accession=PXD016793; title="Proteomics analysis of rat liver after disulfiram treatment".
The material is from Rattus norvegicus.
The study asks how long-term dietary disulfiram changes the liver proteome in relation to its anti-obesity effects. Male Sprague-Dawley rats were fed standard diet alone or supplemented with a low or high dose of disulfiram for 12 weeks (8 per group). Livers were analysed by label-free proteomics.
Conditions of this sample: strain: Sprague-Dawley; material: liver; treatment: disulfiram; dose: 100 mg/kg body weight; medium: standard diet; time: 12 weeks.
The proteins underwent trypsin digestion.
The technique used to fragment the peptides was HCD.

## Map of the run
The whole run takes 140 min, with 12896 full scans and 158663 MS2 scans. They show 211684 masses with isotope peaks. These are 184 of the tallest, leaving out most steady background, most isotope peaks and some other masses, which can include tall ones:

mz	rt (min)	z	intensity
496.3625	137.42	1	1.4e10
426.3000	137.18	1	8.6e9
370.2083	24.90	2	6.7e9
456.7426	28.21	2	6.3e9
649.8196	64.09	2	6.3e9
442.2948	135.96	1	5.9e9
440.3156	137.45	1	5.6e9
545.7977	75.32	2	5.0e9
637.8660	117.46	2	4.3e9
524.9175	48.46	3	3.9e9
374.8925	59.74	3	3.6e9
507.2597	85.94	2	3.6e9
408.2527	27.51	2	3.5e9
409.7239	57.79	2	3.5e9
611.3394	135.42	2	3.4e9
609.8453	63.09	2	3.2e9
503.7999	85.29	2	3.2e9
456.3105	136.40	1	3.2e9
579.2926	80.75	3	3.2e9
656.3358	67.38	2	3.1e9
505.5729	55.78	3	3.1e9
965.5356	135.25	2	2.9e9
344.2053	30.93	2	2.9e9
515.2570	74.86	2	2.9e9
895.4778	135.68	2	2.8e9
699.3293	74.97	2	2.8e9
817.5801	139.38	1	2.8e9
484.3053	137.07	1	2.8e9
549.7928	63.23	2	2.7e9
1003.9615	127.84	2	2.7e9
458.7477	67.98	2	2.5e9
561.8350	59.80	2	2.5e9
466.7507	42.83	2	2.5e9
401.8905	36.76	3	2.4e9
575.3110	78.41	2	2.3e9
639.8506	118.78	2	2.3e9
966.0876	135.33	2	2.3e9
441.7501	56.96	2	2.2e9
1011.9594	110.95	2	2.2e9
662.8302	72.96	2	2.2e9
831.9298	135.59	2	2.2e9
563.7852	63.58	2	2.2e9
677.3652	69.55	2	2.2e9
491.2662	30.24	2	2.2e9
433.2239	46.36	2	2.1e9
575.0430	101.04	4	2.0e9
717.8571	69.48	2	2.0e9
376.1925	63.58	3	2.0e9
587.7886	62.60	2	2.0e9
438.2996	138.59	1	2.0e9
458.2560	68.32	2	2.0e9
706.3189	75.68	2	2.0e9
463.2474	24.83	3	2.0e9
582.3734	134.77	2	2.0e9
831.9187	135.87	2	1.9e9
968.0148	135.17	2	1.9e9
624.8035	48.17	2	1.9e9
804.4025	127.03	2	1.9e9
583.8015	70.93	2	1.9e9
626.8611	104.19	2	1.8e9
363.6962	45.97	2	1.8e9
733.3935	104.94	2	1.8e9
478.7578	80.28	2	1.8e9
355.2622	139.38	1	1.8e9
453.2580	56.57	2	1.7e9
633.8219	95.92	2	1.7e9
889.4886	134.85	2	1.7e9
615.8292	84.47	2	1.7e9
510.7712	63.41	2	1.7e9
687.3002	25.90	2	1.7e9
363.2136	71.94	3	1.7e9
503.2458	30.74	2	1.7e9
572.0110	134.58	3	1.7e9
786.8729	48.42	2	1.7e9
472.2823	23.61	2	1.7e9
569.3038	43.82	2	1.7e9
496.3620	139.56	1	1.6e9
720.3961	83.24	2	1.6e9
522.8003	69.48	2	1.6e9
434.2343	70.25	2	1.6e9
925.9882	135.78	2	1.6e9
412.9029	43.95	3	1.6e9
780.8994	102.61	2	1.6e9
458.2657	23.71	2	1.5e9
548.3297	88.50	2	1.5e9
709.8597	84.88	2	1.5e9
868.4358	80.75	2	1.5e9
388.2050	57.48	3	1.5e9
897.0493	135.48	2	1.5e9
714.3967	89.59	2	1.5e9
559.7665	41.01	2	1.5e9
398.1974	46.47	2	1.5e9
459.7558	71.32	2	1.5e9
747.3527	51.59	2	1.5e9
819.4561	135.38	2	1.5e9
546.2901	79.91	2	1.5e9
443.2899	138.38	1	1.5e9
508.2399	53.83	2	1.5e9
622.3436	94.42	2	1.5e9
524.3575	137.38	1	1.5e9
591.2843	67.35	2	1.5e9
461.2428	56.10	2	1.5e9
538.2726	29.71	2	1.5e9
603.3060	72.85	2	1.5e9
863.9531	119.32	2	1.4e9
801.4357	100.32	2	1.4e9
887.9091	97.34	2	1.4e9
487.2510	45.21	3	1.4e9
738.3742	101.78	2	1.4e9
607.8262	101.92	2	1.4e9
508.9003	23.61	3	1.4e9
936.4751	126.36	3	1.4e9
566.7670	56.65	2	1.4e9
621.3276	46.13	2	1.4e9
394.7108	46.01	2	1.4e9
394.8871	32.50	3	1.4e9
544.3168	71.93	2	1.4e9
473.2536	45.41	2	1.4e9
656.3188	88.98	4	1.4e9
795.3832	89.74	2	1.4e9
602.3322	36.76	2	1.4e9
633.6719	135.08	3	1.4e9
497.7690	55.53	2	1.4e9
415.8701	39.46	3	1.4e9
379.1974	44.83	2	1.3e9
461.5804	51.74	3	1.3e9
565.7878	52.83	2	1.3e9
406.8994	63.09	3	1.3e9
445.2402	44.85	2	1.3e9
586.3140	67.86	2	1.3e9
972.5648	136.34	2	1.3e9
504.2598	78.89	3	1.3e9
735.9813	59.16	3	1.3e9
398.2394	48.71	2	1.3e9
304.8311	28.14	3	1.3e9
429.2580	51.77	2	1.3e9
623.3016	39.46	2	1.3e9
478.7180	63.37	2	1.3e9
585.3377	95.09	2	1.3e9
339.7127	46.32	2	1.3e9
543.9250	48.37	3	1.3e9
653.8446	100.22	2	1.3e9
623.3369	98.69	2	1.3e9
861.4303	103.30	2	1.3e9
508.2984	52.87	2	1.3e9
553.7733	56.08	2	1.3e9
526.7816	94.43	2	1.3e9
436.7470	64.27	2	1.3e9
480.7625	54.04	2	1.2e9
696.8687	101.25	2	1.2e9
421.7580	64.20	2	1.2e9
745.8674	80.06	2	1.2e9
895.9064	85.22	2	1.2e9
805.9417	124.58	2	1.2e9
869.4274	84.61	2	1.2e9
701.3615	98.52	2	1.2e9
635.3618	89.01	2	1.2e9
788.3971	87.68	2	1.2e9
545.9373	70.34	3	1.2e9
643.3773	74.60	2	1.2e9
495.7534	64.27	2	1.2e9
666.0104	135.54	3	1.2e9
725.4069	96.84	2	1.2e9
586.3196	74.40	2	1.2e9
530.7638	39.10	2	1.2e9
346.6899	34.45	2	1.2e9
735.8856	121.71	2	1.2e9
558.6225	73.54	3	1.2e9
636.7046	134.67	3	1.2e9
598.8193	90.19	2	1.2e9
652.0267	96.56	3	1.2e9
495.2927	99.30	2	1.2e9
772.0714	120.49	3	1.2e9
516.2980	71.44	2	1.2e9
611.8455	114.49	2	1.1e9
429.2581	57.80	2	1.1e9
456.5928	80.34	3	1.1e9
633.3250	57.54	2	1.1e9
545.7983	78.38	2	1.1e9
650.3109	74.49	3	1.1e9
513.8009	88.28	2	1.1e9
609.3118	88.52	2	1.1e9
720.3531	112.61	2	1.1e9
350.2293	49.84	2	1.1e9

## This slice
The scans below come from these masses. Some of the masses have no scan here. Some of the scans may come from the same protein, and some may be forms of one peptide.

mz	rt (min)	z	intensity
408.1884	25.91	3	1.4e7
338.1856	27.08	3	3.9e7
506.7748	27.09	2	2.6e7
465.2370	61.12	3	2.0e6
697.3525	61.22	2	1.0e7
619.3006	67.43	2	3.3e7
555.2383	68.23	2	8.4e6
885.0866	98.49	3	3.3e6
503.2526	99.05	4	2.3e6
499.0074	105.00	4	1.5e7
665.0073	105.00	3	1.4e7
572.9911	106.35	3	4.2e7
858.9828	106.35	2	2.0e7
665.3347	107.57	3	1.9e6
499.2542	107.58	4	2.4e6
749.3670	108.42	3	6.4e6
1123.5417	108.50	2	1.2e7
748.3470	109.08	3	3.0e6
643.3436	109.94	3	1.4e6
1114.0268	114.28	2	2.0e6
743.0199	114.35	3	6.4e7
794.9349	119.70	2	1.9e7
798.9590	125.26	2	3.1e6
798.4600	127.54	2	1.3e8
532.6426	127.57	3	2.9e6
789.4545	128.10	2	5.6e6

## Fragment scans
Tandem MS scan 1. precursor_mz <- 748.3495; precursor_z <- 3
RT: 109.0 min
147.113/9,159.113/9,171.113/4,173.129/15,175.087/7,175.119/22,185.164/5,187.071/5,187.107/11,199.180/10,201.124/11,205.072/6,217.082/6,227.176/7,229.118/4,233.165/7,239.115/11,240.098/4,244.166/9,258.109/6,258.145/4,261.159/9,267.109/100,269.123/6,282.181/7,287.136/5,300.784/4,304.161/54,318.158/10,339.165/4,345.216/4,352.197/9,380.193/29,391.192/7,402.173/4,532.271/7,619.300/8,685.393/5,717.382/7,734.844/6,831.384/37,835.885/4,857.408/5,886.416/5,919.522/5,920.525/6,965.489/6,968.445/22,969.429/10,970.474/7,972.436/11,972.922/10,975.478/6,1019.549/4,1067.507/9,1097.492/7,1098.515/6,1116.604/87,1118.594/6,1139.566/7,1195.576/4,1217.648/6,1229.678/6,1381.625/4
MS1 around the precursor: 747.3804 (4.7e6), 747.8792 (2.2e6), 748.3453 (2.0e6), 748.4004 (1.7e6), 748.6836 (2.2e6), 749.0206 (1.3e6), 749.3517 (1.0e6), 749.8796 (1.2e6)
Annotation: 175.12: y1, 304.16: y2, 391.19: y3, 619.30: y5, 831.38: y7, 968.45: y8, 1067.51: y9, 1195.58: y10, 1381.63: y11, 734.84: y12^2+, 835.89: y13^2+, 886.42: y14^2+, 972.44: y16^2+, 187.11: b2, 287.14: y2-NH3, 282.18: b3-H2O, 159.11: a2, 258.15: SLG internal
Best hit: VSLGDTW[+15.9949]SWQVHPDIDSER
Confidence: likely, 80%
Other candidates: VSLGDTWSW[+15.9949]QVHPDIDSER - unlikely, 5%

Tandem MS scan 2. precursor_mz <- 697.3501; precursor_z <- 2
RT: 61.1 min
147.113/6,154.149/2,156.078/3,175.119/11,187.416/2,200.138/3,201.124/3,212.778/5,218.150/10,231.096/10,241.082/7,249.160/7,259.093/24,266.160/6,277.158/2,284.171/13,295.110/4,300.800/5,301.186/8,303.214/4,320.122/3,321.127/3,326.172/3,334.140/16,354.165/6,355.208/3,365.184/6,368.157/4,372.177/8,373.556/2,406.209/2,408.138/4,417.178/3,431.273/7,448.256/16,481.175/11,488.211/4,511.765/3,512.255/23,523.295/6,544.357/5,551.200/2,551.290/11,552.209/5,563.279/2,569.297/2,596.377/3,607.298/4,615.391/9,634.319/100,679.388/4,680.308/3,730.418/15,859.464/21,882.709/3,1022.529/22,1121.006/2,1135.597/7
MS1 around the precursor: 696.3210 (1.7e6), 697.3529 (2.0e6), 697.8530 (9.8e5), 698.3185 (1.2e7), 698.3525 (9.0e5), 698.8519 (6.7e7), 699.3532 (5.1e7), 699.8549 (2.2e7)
Annotation: 175.12: y1, 303.21: y2, 431.27: y3, 544.36: y4, 615.39: y5, 730.42: y6, 859.46: y7, 1022.53: y8, 511.77: y8^2+, 259.09: b2, 372.18: b3, 241.08: b2-H2O, 354.17: b3-H2O, 231.10: a2, 408.14: YED internal
Best hit: EELYEDAIQKR
Confidence: confident, 99%

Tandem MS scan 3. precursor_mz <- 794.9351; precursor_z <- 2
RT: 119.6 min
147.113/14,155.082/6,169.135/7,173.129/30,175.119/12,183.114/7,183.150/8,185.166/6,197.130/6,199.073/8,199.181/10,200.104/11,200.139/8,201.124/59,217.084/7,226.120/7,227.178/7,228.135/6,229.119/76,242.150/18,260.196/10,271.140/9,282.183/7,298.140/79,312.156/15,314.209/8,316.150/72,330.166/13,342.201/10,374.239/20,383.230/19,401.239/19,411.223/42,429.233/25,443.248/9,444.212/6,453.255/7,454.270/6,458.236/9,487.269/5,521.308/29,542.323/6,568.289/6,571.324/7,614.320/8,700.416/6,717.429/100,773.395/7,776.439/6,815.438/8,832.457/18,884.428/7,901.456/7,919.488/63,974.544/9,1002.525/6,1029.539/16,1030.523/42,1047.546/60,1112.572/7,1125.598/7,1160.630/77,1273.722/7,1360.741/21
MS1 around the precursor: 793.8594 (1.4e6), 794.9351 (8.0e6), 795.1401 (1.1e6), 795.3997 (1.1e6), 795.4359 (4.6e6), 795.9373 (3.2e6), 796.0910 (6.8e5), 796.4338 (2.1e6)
Annotation: 147.11: y1, 260.20: y2, 374.24: y3, 521.31: y4, 717.43: y6, 832.46: y7, 919.49: y8, 1047.55: y9, 1160.63: y10, 1273.72: y11, 1360.74: y12, 229.12: b2, 316.15: b3, 429.23: b4, 542.32: b5, 1029.54: y9-H2O, 1030.52: y9-NH3, 298.14: b3-H2O, 411.22: b4-H2O, 201.12: a2, 401.24: a4, 169.14: PV-CO internal, 197.13: PV internal, 199.07: ES-H2O internal, 199.18: II-CO internal, 200.14: NL-CO internal, 217.08: ES internal, 227.18: II internal, 228.14: NL internal, 242.15: IQ internal, 312.16: DPV internal, 314.21: SII internal, 330.17: ESI internal, 443.25: ESII internal, 444.21: IQSD internal, 458.24: PVFN internal, 571.32: PVFNL internal
Best hit: VESIIQSDPVFNLK
Confidence: confident, 99%

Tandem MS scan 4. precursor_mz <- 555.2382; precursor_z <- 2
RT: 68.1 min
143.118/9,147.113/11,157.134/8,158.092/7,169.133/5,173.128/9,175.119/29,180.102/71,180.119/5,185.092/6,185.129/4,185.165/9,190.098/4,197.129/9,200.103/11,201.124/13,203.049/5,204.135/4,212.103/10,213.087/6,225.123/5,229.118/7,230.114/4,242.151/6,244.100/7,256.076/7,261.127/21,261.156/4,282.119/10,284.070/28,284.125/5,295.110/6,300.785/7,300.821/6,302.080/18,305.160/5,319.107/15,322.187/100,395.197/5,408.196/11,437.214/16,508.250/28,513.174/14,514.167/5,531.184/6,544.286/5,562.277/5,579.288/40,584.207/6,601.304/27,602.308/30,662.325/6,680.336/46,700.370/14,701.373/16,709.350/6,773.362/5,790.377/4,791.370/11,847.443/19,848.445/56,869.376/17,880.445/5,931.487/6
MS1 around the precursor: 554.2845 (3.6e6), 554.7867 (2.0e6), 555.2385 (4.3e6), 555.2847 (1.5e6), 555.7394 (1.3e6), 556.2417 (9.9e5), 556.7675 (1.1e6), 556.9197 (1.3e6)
Annotation: 175.12: y1, 322.19: y2, 437.21: y3, 508.25: y4, 579.29: y5, 680.34: y6, 791.37: y7, 319.11: b3, 531.18: b5, 158.09: y1-NH3, 305.16: y2-NH3, 662.33: y6-H2O, 773.36: y7-H2O, 513.17: b5-H2O, 584.21: b6-H2O, 284.13: AQ[-17.0265]T internal
Best hit: C[+57.0215]SAQ[-17.0265]TAADFR
Confidence: possible, 55%
Other candidates: none of these - possible, 45%

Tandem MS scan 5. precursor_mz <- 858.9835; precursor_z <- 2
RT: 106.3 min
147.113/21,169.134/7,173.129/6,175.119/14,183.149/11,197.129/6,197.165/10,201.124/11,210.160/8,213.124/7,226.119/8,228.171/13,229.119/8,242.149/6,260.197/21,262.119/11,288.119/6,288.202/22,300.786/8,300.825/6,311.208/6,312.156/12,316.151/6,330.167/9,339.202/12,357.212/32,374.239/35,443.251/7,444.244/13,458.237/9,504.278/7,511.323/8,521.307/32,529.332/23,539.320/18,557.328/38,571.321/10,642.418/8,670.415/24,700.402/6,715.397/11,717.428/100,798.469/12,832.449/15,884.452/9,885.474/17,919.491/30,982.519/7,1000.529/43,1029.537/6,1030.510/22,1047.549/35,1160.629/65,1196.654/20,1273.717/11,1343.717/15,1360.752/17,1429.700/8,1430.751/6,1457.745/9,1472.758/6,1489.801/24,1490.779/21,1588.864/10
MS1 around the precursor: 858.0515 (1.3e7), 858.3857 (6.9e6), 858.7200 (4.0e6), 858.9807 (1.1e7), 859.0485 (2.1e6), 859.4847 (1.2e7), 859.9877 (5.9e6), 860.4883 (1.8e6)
Against scan 3, the neutral mass is about 128.10 Da heavier. Shared peaks include that scan's y4, y6, y7, y8, y9, y10, y11 and y12. Shifted by that mass: that scan's b2 to 357.21 (b3 here), b3 to 444.24 (b4 here), b4 to 557.33 (b5 here), b5 to 670.42 (b6 here).
Annotation: 147.11: y1, 260.20: y2, 374.24: y3, 521.31: y4, 717.43: y6, 832.45: y7, 919.49: y8, 1047.55: y9, 1160.63: y10, 1273.72: y11, 1360.75: y12, 1489.80: y13, 1588.86: y14, 228.17: b2, 357.21: b3, 444.24: b4, 557.33: b5, 670.42: b6, 798.47: b7, 443.25: b8^2+, 1000.53: b9, 1196.65: b11, 1343.72: b12, 1457.75: b13, 504.28: y4-NH3, 700.40: y6-NH3, 1029.54: y9-H2O, 1030.51: y9-NH3, 1472.76: y13-NH3, 210.16: b2-H2O, 339.20: b3-H2O, 539.32: b5-H2O, 982.52: b9-H2O, 529.33: a5, 642.42: a6, 169.13: PV-CO internal, 173.13: SI-CO internal, 197.13: PV internal, 201.12: SI internal, 229.12: VE internal, 242.15: IQ internal, 262.12: FN internal, 312.16: DPV internal, 316.15: VES internal, 330.17: ESI internal, 458.24: PVFN internal, 571.32: PVFNL internal
Best hit: KVESIIQSDPVFNLK
Confidence: confident, 99%

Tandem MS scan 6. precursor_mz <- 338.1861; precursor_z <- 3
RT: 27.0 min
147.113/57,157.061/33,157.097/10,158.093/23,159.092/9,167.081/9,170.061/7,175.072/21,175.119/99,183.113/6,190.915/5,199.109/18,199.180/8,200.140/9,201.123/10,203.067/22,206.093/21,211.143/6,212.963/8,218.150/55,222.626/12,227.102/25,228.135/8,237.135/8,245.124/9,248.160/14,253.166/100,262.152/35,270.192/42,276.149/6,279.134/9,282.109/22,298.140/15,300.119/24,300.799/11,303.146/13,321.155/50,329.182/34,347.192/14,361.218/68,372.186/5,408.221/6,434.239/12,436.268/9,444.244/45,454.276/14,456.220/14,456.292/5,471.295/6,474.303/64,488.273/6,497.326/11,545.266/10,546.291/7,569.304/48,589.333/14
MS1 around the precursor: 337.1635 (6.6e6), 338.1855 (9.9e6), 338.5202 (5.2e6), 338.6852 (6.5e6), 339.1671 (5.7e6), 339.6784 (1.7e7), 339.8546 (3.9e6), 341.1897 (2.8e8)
Annotation: 147.11: y1, 218.15: y2, 347.19: y3, 444.24: y4, 222.63: y4^2+, 372.19: y7^2+, 270.19: b2, 454.28: b4, 569.30: b5, 200.14: y2-H2O, 201.12: y2-NH3, 329.18: y3-H2O, 253.17: b2-NH3, 175.12: b3-H2O^2+, 436.27: b4-H2O, 276.15: b5-H2O^2+, 175.07: SD-CO internal, 199.11: PE-CO internal, 203.07: SD internal, 227.10: PE internal, 282.11: PSD-H2O internal, 298.14: PEA internal, 300.12: PSD internal, 456.22: RPSD internal
Best hit: LRPSDPEAK
Confidence: confident, 99%

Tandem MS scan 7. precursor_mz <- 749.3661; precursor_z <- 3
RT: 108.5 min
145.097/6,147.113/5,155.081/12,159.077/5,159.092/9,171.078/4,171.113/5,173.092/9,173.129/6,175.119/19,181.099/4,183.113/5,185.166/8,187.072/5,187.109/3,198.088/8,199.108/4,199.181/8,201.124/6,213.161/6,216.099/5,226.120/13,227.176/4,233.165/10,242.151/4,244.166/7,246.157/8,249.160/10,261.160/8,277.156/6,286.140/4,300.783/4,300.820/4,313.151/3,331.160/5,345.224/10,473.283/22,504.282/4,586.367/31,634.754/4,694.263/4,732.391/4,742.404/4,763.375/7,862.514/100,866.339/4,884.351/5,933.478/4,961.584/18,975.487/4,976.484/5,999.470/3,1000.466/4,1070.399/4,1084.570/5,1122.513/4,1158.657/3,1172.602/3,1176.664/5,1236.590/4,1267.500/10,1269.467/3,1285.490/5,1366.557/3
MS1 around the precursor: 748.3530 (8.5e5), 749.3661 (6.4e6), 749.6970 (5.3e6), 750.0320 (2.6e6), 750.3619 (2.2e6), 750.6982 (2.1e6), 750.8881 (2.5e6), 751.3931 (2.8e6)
Annotation: 175.12: y1, 246.16: y2, 345.22: y3, 473.28: y4, 586.37: y5, 862.51: y7, 961.58: y8, 1176.66: y10, 173.09: b2, 331.16: b4, 884.35: b8, 1070.40: b10, 1285.49: b12, 1158.66: y10-H2O, 155.08: b2-H2O, 226.12: b3-H2O, 313.15: b4-H2O, 866.34: b8-H2O, 1267.50: b12-H2O, 1366.56: b13-H2O, 145.10: a2, 159.08: AS internal, 171.11: VA internal, 173.13: TV-CO internal, 183.11: TV-H2O internal, 185.17: VL-CO internal, 187.07: EG internal, 198.09: NT-H2O internal, 201.12: TV internal, 213.16: VL internal, 216.10: NT internal, 242.15: LQ internal, 249.16: LY-CO internal, 277.16: LY internal, 504.28: YLQV internal
Best hit: ATASC[+57.0215]TYEGENTVLYLQVAR
Confidence: confident, 99%

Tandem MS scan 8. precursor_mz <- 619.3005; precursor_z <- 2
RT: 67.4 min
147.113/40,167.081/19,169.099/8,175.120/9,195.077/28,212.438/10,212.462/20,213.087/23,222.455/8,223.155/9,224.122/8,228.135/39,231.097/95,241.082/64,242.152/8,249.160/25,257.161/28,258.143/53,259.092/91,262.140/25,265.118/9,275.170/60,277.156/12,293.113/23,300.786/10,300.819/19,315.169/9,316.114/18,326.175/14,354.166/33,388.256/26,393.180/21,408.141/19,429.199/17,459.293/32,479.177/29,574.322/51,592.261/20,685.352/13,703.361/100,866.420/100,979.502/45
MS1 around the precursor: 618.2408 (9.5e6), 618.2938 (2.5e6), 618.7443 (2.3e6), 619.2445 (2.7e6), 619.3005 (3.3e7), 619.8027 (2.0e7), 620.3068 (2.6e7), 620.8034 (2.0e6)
Relative to scan 2, the neutral mass is about 156.10 Da lighter. The peaks in common include that scan's b2. Shifted by that mass: that scan's y2 to 147.11 (y1 here), y3 to 275.17 (y2 here), y4 to 388.26 (y3 here), y5 to 459.29 (y4 here), y6 to 574.32 (y5 here).
Annotation: 147.11: y1, 275.17: y2, 388.26: y3, 459.29: y4, 574.32: y5, 703.36: y6, 866.42: y7, 979.50: y8, 259.09: b2, 257.16: y2-H2O, 258.14: y2-NH3, 685.35: y6-H2O, 241.08: b2-H2O, 354.17: b3-H2O, 231.10: a2, 242.15: IQ internal, 249.16: LY-CO internal, 265.12: YE-CO internal, 277.16: LY internal, 293.11: YE internal, 316.11: EDA internal, 408.14: YED internal, 429.20: EDAI internal, 479.18: YEDA internal
Best hit: EELYEDAIQK
Confidence: confident, 99%

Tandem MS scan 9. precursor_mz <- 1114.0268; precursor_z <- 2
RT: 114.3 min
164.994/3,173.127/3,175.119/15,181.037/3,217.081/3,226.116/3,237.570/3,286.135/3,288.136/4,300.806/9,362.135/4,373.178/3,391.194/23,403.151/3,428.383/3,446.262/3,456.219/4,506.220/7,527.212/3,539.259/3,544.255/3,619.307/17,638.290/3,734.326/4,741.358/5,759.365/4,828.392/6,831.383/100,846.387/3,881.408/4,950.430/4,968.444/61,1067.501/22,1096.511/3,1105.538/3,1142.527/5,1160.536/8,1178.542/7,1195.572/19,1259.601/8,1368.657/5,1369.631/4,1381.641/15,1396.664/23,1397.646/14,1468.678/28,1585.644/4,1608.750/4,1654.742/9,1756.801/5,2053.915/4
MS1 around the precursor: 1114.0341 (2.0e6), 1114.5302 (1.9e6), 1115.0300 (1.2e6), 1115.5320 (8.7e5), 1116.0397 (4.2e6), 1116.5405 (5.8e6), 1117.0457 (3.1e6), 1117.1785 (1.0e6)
Annotation: 175.12: y1, 391.19: y3, 506.22: y4, 619.31: y5, 734.33: y6, 831.38: y7, 968.44: y8, 1067.50: y9, 1195.57: y10, 1381.64: y11, 1468.68: y12, 1654.74: y13, 759.37: b7, 846.39: b8, 1160.54: b10, 1259.60: b11, 1396.66: b12, 1608.75: b14, 373.18: y3-H2O, 950.43: y8-H2O, 1178.54: y10-NH3, 741.36: b7-H2O, 828.39: b8-H2O, 1142.53: b10-H2O, 217.08: DT internal, 288.14: TW internal
Best hit: VSLGDTWSWQVHPDIDSER
Confidence: confident, 99%

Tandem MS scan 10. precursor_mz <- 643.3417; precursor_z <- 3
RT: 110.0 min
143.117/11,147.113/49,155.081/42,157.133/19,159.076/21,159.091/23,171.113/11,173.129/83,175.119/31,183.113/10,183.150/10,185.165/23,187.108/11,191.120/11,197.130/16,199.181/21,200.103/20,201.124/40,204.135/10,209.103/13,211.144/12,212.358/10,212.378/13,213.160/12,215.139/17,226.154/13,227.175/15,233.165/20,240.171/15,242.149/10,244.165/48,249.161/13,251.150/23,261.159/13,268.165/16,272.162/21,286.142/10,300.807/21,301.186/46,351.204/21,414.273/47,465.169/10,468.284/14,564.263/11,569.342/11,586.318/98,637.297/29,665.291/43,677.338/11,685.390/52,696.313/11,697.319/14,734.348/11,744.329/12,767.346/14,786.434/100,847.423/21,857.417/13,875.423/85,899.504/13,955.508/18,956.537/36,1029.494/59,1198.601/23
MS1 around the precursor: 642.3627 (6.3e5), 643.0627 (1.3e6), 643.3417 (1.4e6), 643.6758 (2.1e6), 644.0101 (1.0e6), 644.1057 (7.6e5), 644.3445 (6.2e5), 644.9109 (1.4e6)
Annotation: 147.11: y1, 244.17: y2, 301.19: y3, 414.27: y4, 586.32: y6, 685.39: y7, 786.43: y8, 899.50: y9, 956.54: y10, 201.12: b2, 665.29: b6, 875.42: b8, 1029.49: b10, 226.15: y2-H2O, 183.11: b2-H2O, 744.33: b7-H2O, 857.42: b8-H2O, 173.13: a2, 637.30: a6, 143.12: GI-CO internal, 155.08: PG internal, 171.11: GI internal, 183.15: PL-CO internal, 197.13: IT-H2O internal, 211.14: PL internal, 215.14: IT internal, 268.17: LPG internal, 272.16: GIT internal, 286.14: GDI internal, 465.17: ED[-18.0106]HT internal, 468.28: PGITV internal
Best hit: SLED[-18.0106]HTPLPGITVGDIGPK
Confidence: possible, 45%
Other candidates: SLEDHT[-18.0106]PLPGITVGDIGPK - unlikely, 25%; SLE[-18.0106]DHTPLPGITVGDIGPK - unlikely, 15%

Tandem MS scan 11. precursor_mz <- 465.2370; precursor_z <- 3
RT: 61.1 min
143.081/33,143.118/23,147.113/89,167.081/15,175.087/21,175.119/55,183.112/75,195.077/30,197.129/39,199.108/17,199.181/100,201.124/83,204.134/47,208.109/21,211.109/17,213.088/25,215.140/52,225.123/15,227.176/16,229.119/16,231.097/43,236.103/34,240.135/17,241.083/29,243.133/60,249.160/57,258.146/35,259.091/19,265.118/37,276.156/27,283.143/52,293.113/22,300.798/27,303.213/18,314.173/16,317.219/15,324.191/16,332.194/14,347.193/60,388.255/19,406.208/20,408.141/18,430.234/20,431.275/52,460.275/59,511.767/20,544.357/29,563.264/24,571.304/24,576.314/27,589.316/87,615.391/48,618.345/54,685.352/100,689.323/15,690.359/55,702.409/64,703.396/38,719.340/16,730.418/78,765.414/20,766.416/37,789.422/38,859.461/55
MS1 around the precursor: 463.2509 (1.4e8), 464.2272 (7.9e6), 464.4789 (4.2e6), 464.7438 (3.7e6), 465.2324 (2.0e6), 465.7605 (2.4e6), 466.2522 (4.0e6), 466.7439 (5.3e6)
The same neutral mass as scan 2, at another charge and at about the same time. The peaks in common include that scan's y1, y2, y3, y4, y5, y6, y7 and y8^2+.
Annotation: 175.12: y1, 303.21: y2, 431.28: y3, 544.36: y4, 615.39: y5, 730.42: y6, 859.46: y7, 430.23: y7^2+, 511.77: y8^2+, 259.09: b2, 241.08: b2-H2O, 231.10: a2
Best hit: EELYEDAIQKR
Confidence: confident, 99%

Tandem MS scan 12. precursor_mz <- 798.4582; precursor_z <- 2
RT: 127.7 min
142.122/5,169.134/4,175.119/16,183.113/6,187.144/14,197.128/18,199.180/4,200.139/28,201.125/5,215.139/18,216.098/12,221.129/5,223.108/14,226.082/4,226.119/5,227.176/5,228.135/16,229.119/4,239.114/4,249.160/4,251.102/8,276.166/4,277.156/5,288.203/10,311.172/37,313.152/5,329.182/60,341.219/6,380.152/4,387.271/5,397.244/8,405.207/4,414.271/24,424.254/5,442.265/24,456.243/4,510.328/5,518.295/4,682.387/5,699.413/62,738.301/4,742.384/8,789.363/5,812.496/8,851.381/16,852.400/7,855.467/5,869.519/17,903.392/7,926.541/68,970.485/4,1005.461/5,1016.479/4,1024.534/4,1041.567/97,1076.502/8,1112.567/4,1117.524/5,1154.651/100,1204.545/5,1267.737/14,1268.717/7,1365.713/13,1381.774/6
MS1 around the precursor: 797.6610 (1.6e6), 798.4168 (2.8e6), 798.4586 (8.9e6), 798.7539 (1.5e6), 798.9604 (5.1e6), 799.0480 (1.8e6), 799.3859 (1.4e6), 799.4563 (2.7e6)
Annotation: 175.12: y1, 288.20: y2, 387.27: y3, 699.41: y6, 812.50: y7, 869.52: y8, 926.54: y9, 1041.57: y10, 1154.65: y11, 1267.74: y12, 1381.77: y13, 215.14: b2, 329.18: b3, 442.27: b4, 682.39: y6-NH3, 1024.53: y10-NH3, 197.13: b2-H2O, 311.17: b3-H2O, 424.25: b4-H2O, 187.14: a2, 414.27: a4, 183.11: TV-H2O internal, 199.18: IL-CO internal, 200.14: NI-CO internal, 201.13: TV internal, 216.10: TN internal, 227.18: IL internal, 228.14: NI internal, 229.12: LD internal, 313.15: PNT internal, 341.22: NIL internal, 456.24: NILD internal
Best hit: LTNILDGGLPNTVLR
Confidence: confident, 99%

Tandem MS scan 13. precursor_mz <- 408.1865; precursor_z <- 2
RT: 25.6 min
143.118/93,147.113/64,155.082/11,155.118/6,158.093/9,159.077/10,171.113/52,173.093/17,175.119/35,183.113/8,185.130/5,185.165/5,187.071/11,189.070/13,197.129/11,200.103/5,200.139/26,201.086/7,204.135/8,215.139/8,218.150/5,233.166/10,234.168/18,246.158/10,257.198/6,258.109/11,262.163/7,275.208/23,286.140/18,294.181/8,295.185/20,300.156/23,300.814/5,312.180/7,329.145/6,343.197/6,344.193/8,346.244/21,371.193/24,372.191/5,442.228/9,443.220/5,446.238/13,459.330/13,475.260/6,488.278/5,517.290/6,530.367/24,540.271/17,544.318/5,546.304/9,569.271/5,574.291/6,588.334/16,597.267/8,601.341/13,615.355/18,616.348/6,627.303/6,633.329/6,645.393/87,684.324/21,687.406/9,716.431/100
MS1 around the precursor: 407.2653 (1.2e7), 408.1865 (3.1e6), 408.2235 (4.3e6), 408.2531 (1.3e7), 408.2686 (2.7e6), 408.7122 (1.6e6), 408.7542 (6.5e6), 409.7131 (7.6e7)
Annotation: 175.12: y1, 312.18: y2, 443.22: y3, 540.27: y4, 627.30: y5, 684.32: y6, 189.07: b2, 158.09: y1-NH3
Best hit: MGSPMHR
Confidence: probable, 90%

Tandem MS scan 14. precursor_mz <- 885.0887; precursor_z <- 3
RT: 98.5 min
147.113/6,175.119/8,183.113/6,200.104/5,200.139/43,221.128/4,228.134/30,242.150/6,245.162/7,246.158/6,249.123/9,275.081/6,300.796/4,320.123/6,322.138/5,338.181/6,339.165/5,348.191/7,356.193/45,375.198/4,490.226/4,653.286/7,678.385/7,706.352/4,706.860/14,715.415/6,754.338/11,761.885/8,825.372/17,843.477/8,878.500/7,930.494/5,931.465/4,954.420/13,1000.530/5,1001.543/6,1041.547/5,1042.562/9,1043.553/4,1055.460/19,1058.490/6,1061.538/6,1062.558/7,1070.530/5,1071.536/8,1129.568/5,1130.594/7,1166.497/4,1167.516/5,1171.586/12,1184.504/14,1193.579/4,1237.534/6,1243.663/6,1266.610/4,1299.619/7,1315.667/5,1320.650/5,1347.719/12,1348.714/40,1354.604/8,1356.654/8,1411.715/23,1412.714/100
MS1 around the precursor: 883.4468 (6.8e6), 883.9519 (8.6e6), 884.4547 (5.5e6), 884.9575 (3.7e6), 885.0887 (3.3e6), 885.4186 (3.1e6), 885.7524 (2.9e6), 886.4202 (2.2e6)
Annotation: 175.12: y1, 246.16: y2, 375.20: y3, 490.23: y4, 653.29: y5, 754.34: y6, 825.37: y7, 954.42: y8, 1055.46: y9, 1184.50: y10, 1354.60: y12, 200.10: b2, 1058.49: b10, 1171.59: b11, 1299.62: b12, 1356.65: b13, 1166.50: y10-H2O, 322.14: GTY internal
Best hit: AQTELGHGTYLQGLETEATYDEAR
Confidence: confident, 99%

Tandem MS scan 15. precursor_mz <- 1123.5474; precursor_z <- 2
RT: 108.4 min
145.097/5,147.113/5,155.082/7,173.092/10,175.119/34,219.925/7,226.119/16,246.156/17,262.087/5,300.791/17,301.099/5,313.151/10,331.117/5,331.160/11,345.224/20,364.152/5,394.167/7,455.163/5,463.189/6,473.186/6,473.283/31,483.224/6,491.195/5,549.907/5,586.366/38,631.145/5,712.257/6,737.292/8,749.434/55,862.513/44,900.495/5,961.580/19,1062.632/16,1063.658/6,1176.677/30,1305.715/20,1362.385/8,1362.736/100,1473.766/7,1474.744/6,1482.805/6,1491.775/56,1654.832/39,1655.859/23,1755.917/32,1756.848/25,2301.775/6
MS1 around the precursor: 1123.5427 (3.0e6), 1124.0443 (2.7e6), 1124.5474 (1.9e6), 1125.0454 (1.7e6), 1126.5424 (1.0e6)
Same neutral mass as scan 7, in a different charge state and at about the same time. Shared peaks include scan 7's y1, y2, y3, y4, y5, y7, y8 and y10.
Annotation: 175.12: y1, 246.16: y2, 345.22: y3, 473.28: y4, 586.37: y5, 749.43: y6, 862.51: y7, 961.58: y8, 1062.63: y9, 1176.68: y10, 1305.72: y11, 1362.74: y12, 1491.78: y13, 1654.83: y14, 173.09: b2, 331.16: b4, 491.20: b5, 1473.77: y13-H2O, 1474.74: y13-NH3, 155.08: b2-H2O, 226.12: b3-H2O, 313.15: b4-H2O, 473.19: b5-H2O, 737.29: b7-H2O, 145.10: a2, 262.09: C[+57.0215]T internal
Best hit: ATASC[+57.0215]TYEGENTVLYLQVAR
Confidence: confident, 99%

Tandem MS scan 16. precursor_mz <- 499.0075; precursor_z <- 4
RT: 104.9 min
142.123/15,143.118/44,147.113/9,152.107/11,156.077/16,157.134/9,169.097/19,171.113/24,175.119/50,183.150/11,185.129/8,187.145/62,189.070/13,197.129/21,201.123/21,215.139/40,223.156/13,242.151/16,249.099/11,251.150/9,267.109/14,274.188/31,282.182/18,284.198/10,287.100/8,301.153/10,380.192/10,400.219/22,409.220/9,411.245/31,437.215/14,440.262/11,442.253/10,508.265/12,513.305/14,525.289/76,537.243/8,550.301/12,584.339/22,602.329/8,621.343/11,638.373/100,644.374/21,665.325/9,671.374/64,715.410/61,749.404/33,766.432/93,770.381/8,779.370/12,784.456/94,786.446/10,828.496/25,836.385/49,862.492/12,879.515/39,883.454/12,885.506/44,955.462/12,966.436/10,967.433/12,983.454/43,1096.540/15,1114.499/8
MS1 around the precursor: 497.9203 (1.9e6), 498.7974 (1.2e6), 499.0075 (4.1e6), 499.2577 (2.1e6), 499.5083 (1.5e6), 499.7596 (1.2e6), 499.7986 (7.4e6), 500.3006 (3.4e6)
Annotation: 175.12: y1, 274.19: y2, 411.25: y3, 525.29: y4, 638.37: y5, 766.43: y6, 879.52: y7, 440.26: y7^2+, 189.07: b2, 967.43: b9, 1114.50: b10, 508.27: y4-NH3, 621.34: y5-NH3, 749.40: y6-NH3, 862.49: y7-NH3, 287.10: DNG internal, 380.19: LEH internal, 437.22: GLEH internal
Best hit: MGLEHIDNGFLQLNHVR
Confidence: confident, 99%
Probably co-isolated: GLLAENLLR [z=2] - 171.11: b2, 284.20: b3, 644.37: y5, 715.41: y6, 828.50: y7

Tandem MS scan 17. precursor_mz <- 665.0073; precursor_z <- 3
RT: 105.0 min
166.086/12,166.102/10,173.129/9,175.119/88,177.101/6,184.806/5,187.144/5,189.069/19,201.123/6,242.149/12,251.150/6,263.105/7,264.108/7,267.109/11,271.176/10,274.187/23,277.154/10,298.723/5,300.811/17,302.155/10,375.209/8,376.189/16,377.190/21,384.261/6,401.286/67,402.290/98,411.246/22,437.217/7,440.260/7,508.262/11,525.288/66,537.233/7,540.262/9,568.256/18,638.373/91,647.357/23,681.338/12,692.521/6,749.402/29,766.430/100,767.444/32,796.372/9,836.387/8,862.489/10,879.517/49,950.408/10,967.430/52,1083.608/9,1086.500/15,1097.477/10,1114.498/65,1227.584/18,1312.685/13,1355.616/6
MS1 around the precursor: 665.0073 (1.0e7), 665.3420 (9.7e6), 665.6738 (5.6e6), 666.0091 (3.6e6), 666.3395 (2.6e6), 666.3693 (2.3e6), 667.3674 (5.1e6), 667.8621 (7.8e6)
The same neutral mass as scan 16, at another charge and at about the same time. Recurring here: that scan's y1, y2, y3, y4, y5, y6, y7 and y7^2+.
Annotation: 175.12: y1, 274.19: y2, 411.25: y3, 525.29: y4, 638.37: y5, 766.43: y6, 879.52: y7, 440.26: y7^2+, 1083.61: y9, 1312.69: y11, 189.07: b2, 302.16: b3, 568.26: b5, 681.34: b6, 796.37: b7, 967.43: b9, 1114.50: b10, 1227.58: b11, 508.26: y4-NH3, 749.40: y6-NH3, 375.21: y6-NH3^2+, 862.49: y7-NH3, 950.41: b9-NH3, 1097.48: b10-NH3, 540.26: a5, 1086.50: a10, 242.15: LQ internal, 251.15: HI internal, 267.11: EH internal, 437.22: GLEH internal
Best hit: MGLEHIDNGFLQLNHVR
Confidence: confident, 99%

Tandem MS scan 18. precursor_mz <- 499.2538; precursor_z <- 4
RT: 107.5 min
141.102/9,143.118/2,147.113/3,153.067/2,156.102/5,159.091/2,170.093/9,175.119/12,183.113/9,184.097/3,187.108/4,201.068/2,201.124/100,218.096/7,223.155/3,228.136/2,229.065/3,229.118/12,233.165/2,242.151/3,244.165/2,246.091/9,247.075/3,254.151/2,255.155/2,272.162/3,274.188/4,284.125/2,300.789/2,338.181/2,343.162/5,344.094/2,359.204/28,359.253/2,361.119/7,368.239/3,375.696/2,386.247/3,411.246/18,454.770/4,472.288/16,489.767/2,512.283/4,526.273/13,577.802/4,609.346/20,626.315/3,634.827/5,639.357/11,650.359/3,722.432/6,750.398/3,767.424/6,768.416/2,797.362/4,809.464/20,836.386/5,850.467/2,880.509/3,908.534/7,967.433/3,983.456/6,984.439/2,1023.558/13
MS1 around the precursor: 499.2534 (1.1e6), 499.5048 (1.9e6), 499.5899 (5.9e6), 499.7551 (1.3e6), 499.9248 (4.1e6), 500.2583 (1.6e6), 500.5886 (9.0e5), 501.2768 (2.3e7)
Compared with scan 16, this peptide measures about 0.99 Da heavier. Shared peaks include scan 16's b9, y1, y2 and y3. Shifted by that mass: scan 16's y4 to 526.27, y5 to 639.36, y6 to 767.42, y7 to 880.51.
Annotation: 175.12: y1, 274.19: y2, 411.25: y3, 526.27: y4, 639.36: y5, 767.42: y6, 880.51: y7, 967.43: b9, 750.40: y6-NH3, 375.70: y6-NH3^2+
Best hit: MGLEHIDNGFLQLN[+0.9840]HVR
Confidence: confident, 99%

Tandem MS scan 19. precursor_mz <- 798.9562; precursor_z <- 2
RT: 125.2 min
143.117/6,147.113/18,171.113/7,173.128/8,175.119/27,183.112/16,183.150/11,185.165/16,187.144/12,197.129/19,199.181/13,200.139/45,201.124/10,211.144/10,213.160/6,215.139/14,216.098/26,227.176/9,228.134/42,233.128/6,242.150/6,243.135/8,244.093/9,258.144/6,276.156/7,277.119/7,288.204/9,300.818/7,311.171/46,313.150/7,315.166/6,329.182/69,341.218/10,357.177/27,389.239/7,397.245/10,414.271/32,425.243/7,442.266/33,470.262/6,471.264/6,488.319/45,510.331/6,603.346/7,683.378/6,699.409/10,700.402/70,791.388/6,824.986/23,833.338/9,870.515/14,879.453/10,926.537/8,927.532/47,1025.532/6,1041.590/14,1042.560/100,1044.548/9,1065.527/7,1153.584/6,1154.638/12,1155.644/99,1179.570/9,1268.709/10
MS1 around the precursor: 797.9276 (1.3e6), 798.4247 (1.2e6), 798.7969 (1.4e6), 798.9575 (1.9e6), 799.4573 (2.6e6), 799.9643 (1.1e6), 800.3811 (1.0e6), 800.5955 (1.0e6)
Against scan 12, this peptide measures about 1.00 Da heavier. Recurring here: that scan's b2, b3, b4, y1 and y2. Shifted by that mass: that scan's y6 to 700.40, y8 to 870.52, y9 to 927.53, y10 to 1042.56, y11 to 1155.64.
Annotation: 175.12: y1, 288.20: y2, 488.32: y4, 603.35: y5, 700.40: y6, 870.52: y8, 927.53: y9, 1042.56: y10, 1155.64: y11, 1268.71: y12, 215.14: b2, 329.18: b3, 442.27: b4, 683.38: y6-NH3, 1025.53: y10-NH3, 197.13: b2-H2O, 311.17: b3-H2O, 425.24: b4-NH3, 187.14: a2, 414.27: a4, 143.12: GL-CO internal, 171.11: GL internal, 173.13: TV-CO internal, 183.11: TV-H2O internal, 183.15: LP-CO internal, 185.17: VL-CO internal, 199.18: IL-CO internal, 200.14: NI-CO internal, 201.12: TV internal, 211.14: LP internal, 213.16: VL internal, 216.10: TN internal, 227.18: IL internal, 228.13: NI internal, 341.22: NIL internal
Best hit: LTNILDGGLPN[+0.9840]TVLR
Confidence: confident, 99%

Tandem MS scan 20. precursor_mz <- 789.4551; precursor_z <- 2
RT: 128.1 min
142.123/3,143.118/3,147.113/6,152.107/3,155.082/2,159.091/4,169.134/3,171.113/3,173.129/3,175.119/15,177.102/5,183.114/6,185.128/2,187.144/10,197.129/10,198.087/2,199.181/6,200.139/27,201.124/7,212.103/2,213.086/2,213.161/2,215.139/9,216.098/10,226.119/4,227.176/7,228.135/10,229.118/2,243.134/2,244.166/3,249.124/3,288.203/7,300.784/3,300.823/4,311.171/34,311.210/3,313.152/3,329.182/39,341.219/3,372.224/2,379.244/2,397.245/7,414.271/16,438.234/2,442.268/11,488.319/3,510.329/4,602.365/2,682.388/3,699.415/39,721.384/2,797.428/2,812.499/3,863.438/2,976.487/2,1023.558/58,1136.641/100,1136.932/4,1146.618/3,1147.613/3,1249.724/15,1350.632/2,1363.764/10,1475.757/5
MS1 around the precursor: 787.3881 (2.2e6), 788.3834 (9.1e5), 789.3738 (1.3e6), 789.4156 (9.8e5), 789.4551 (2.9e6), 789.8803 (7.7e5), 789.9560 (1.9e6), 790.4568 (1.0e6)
Compared with scan 12, this peptide measures about 18.01 Da lighter. Recurring here: that scan's b2, b3, b4, y1, y2, y6 and y7. Moved by the same mass: that scan's y10 to 1023.56, y11 to 1136.64, y12 to 1249.72, y13 to 1363.76.
Annotation: 175.12: y1, 288.20: y2, 488.32: y4, 602.37: y5, 699.42: y6, 812.50: y7, 1023.56: y10, 1136.64: y11, 1249.72: y12, 1363.76: y13, 682.39: y13^2+, 215.14: b2, 329.18: b3, 442.27: b4, 197.13: b2-H2O, 311.17: b3-H2O, 187.14: a2, 414.27: a4, 143.12: GL-CO internal, 171.11: GL internal, 173.13: TV-CO internal, 183.11: TV-H2O internal, 198.09: TN-H2O internal, 199.18: IL-CO internal, 200.14: NI-CO internal, 201.12: TV internal, 212.10: PN internal, 213.16: VL internal, 216.10: TN internal, 227.18: IL internal, 228.14: NI internal, 313.15: PNT internal, 341.22: NIL internal, 438.23: NILD[-18.0106] internal
Best hit: LTNILD[-18.0106]GGLPNTVLR
Confidence: probable, 85%
Other candidates: none of these - unlikely, 15%

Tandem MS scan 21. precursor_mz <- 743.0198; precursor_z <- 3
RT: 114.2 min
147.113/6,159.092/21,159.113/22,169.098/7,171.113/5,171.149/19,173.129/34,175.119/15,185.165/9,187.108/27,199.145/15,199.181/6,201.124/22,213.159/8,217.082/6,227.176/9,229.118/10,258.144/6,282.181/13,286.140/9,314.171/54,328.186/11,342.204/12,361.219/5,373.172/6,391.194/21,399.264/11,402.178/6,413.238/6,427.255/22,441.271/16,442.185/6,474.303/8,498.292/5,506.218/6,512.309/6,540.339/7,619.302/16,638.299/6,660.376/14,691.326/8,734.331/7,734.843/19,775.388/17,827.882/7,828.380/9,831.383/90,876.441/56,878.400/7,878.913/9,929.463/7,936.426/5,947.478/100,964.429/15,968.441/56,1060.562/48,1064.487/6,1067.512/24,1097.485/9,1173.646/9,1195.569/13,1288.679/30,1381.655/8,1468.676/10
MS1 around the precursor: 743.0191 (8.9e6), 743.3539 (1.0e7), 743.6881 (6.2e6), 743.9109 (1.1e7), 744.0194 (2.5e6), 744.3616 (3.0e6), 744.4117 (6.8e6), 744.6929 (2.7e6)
Same neutral mass as scan 9, at another charge and at about the same time. Shared peaks include scan 9's y5, y6, y7, y8, y9, y10, y11 and y12.
Annotation: 175.12: y1, 391.19: y3, 506.22: y4, 619.30: y5, 734.33: y6, 831.38: y7, 968.44: y8, 1067.51: y9, 1195.57: y10, 1381.66: y11, 691.33: y11^2+, 1468.68: y12, 734.84: y12^2+, 827.88: y13^2+, 878.40: y14^2+, 964.43: y16^2+, 1064.49: y18^2+, 187.11: b2, 169.10: b2-H2O, 282.18: b3-H2O, 828.38: b8-H2O, 159.11: a2, 258.14: SLG internal, 286.14: LGD internal, 373.17: SLGD internal, 402.18: SWQ internal, 159.09: imm(W)
Best hit: VSLGDTWSWQVHPDIDSER
Confidence: confident, 99%
Probably co-isolated: VVDLLATDADIVSR [z=2] - 199.15: b2, 314.17: b3, 361.22: y3, 427.26: b4, 474.30: y4, 540.34: b5, 775.39: y7, 876.44: y8, 947.48: y9, 1060.56: y10, 1173.65: y11, 1288.68: y12

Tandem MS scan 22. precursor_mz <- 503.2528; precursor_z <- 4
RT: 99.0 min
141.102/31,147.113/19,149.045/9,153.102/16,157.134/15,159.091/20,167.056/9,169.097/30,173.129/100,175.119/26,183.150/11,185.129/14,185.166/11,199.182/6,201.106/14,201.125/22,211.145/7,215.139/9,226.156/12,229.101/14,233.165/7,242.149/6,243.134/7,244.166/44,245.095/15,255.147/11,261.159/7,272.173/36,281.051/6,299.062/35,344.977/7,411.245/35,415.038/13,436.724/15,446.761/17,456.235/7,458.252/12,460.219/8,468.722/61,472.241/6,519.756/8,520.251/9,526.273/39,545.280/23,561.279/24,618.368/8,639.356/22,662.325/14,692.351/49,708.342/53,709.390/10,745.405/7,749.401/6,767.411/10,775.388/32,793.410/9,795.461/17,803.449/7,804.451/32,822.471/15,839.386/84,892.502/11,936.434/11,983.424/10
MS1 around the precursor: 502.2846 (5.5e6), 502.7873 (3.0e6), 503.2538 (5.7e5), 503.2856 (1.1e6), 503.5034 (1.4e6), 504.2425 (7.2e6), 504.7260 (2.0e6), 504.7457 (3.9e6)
Relative to scan 18, the neutral mass is about 16.00 Da heavier. Recurring here: scan 18's y1, y3, y4, y5 and y6. Moved by the same mass: that scan's b9 to 983.42.
Annotation: 175.12: y1, 411.25: y3, 526.27: y4, 639.36: y5, 767.41: y6, 983.42: b9, 520.25: b5-CH4SO
Best hit: M[+15.9949]GLEHIDNGFLQLN[+0.9840]HVR
Confidence: likely, 80%
Other candidates: MGLEH[+15.9949]IDNGFLQLN[+0.9840]HVR - unlikely, 5%; none of these - unlikely, 15%

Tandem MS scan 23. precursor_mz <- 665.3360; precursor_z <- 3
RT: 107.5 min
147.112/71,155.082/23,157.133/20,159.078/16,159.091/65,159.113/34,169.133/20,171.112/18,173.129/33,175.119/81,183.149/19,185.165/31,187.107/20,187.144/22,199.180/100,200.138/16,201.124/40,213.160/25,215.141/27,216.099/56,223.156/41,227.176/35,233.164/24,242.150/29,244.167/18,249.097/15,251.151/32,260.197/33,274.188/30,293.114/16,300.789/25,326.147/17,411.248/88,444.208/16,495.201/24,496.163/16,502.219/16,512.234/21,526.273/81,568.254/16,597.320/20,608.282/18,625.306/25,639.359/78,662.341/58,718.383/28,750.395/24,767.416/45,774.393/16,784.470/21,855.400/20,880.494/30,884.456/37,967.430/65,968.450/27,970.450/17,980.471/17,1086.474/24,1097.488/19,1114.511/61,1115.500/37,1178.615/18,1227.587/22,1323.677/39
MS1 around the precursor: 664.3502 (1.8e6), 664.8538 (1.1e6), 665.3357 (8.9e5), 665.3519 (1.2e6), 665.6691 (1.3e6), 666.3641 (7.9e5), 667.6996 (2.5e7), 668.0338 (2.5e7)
Same neutral mass as scan 18, at another charge and at about the same time. The peaks in common include that scan's b9, y1, y2, y3, y4, y5, y6 and y7.
Annotation: 175.12: y1, 274.19: y2, 411.25: y3, 526.27: y4, 639.36: y5, 767.42: y6, 880.49: y7, 568.25: b5, 967.43: b9, 1114.51: b10, 1227.59: b11, 750.40: y6-NH3, 1097.49: b10-NH3
Best hit: MGLEHIDNGFLQLN[+0.9840]HVR
Confidence: confident, 99%

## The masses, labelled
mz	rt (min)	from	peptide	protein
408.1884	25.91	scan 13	MGSPMHR	Acox2
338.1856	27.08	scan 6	LRPSDPEAK	Acox2
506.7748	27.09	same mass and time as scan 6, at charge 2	LRPSDPEAK	Acox2
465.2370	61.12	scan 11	EELYEDAIQKR	Acox2
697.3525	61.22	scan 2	EELYEDAIQKR	Acox2
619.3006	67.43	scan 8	EELYEDAIQK	Acox2
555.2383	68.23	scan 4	C[+57.0215]SAQ[-17.0265]TAADFR (uncertain)	Acox2, if the peptide is right
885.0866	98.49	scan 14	AQTELGHGTYLQGLETEATYDEAR	Acox2
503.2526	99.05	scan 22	M[+15.9949]GLEHIDNGFLQLN[+0.9840]HVR (site uncertain)	Acox2
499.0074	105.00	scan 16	MGLEHIDNGFLQLNHVR	Acox2
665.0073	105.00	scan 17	MGLEHIDNGFLQLNHVR	Acox2
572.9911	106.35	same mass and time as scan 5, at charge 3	KVESIIQSDPVFNLK	Acox2
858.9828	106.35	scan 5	KVESIIQSDPVFNLK	Acox2
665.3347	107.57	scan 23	MGLEHIDNGFLQLN[+0.9840]HVR	Acox2
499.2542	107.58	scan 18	MGLEHIDNGFLQLN[+0.9840]HVR	Acox2
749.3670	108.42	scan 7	ATASC[+57.0215]TYEGENTVLYLQVAR	Acox2
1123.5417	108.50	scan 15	ATASC[+57.0215]TYEGENTVLYLQVAR	Acox2
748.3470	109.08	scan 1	VSLGDTW[+15.9949]SWQVHPDIDSER (site uncertain)	a variant or close relative of Acox2
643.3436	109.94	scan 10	SLED[-18.0106]HTPLPGITVGDIGPK (site uncertain)	Acox2
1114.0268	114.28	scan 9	VSLGDTWSWQVHPDIDSER	a variant or close relative of Acox2
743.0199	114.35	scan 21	VSLGDTWSWQVHPDIDSER	a variant or close relative of Acox2
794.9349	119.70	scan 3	VESIIQSDPVFNLK	Acox2
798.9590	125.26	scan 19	LTNILDGGLPN[+0.9840]TVLR	Acox2
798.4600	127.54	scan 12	LTNILDGGLPNTVLR	Acox2
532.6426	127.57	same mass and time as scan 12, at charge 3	LTNILDGGLPNTVLR	Acox2
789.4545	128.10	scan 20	LTNILD[-18.0106]GGLPNTVLR	Acox2

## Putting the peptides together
- Scans 1, 2, 3, 5, 6, 7, 8, 9, 10, 11, 12, 13, 14, 15, 16, 17, 18, 19, 20, 21, 22 and 23: 12 peptides of Peroxisomal acyl-coenzyme A oxidase 2 (Acox2, P97562) or of its close relatives. Scan 4 may belong here too.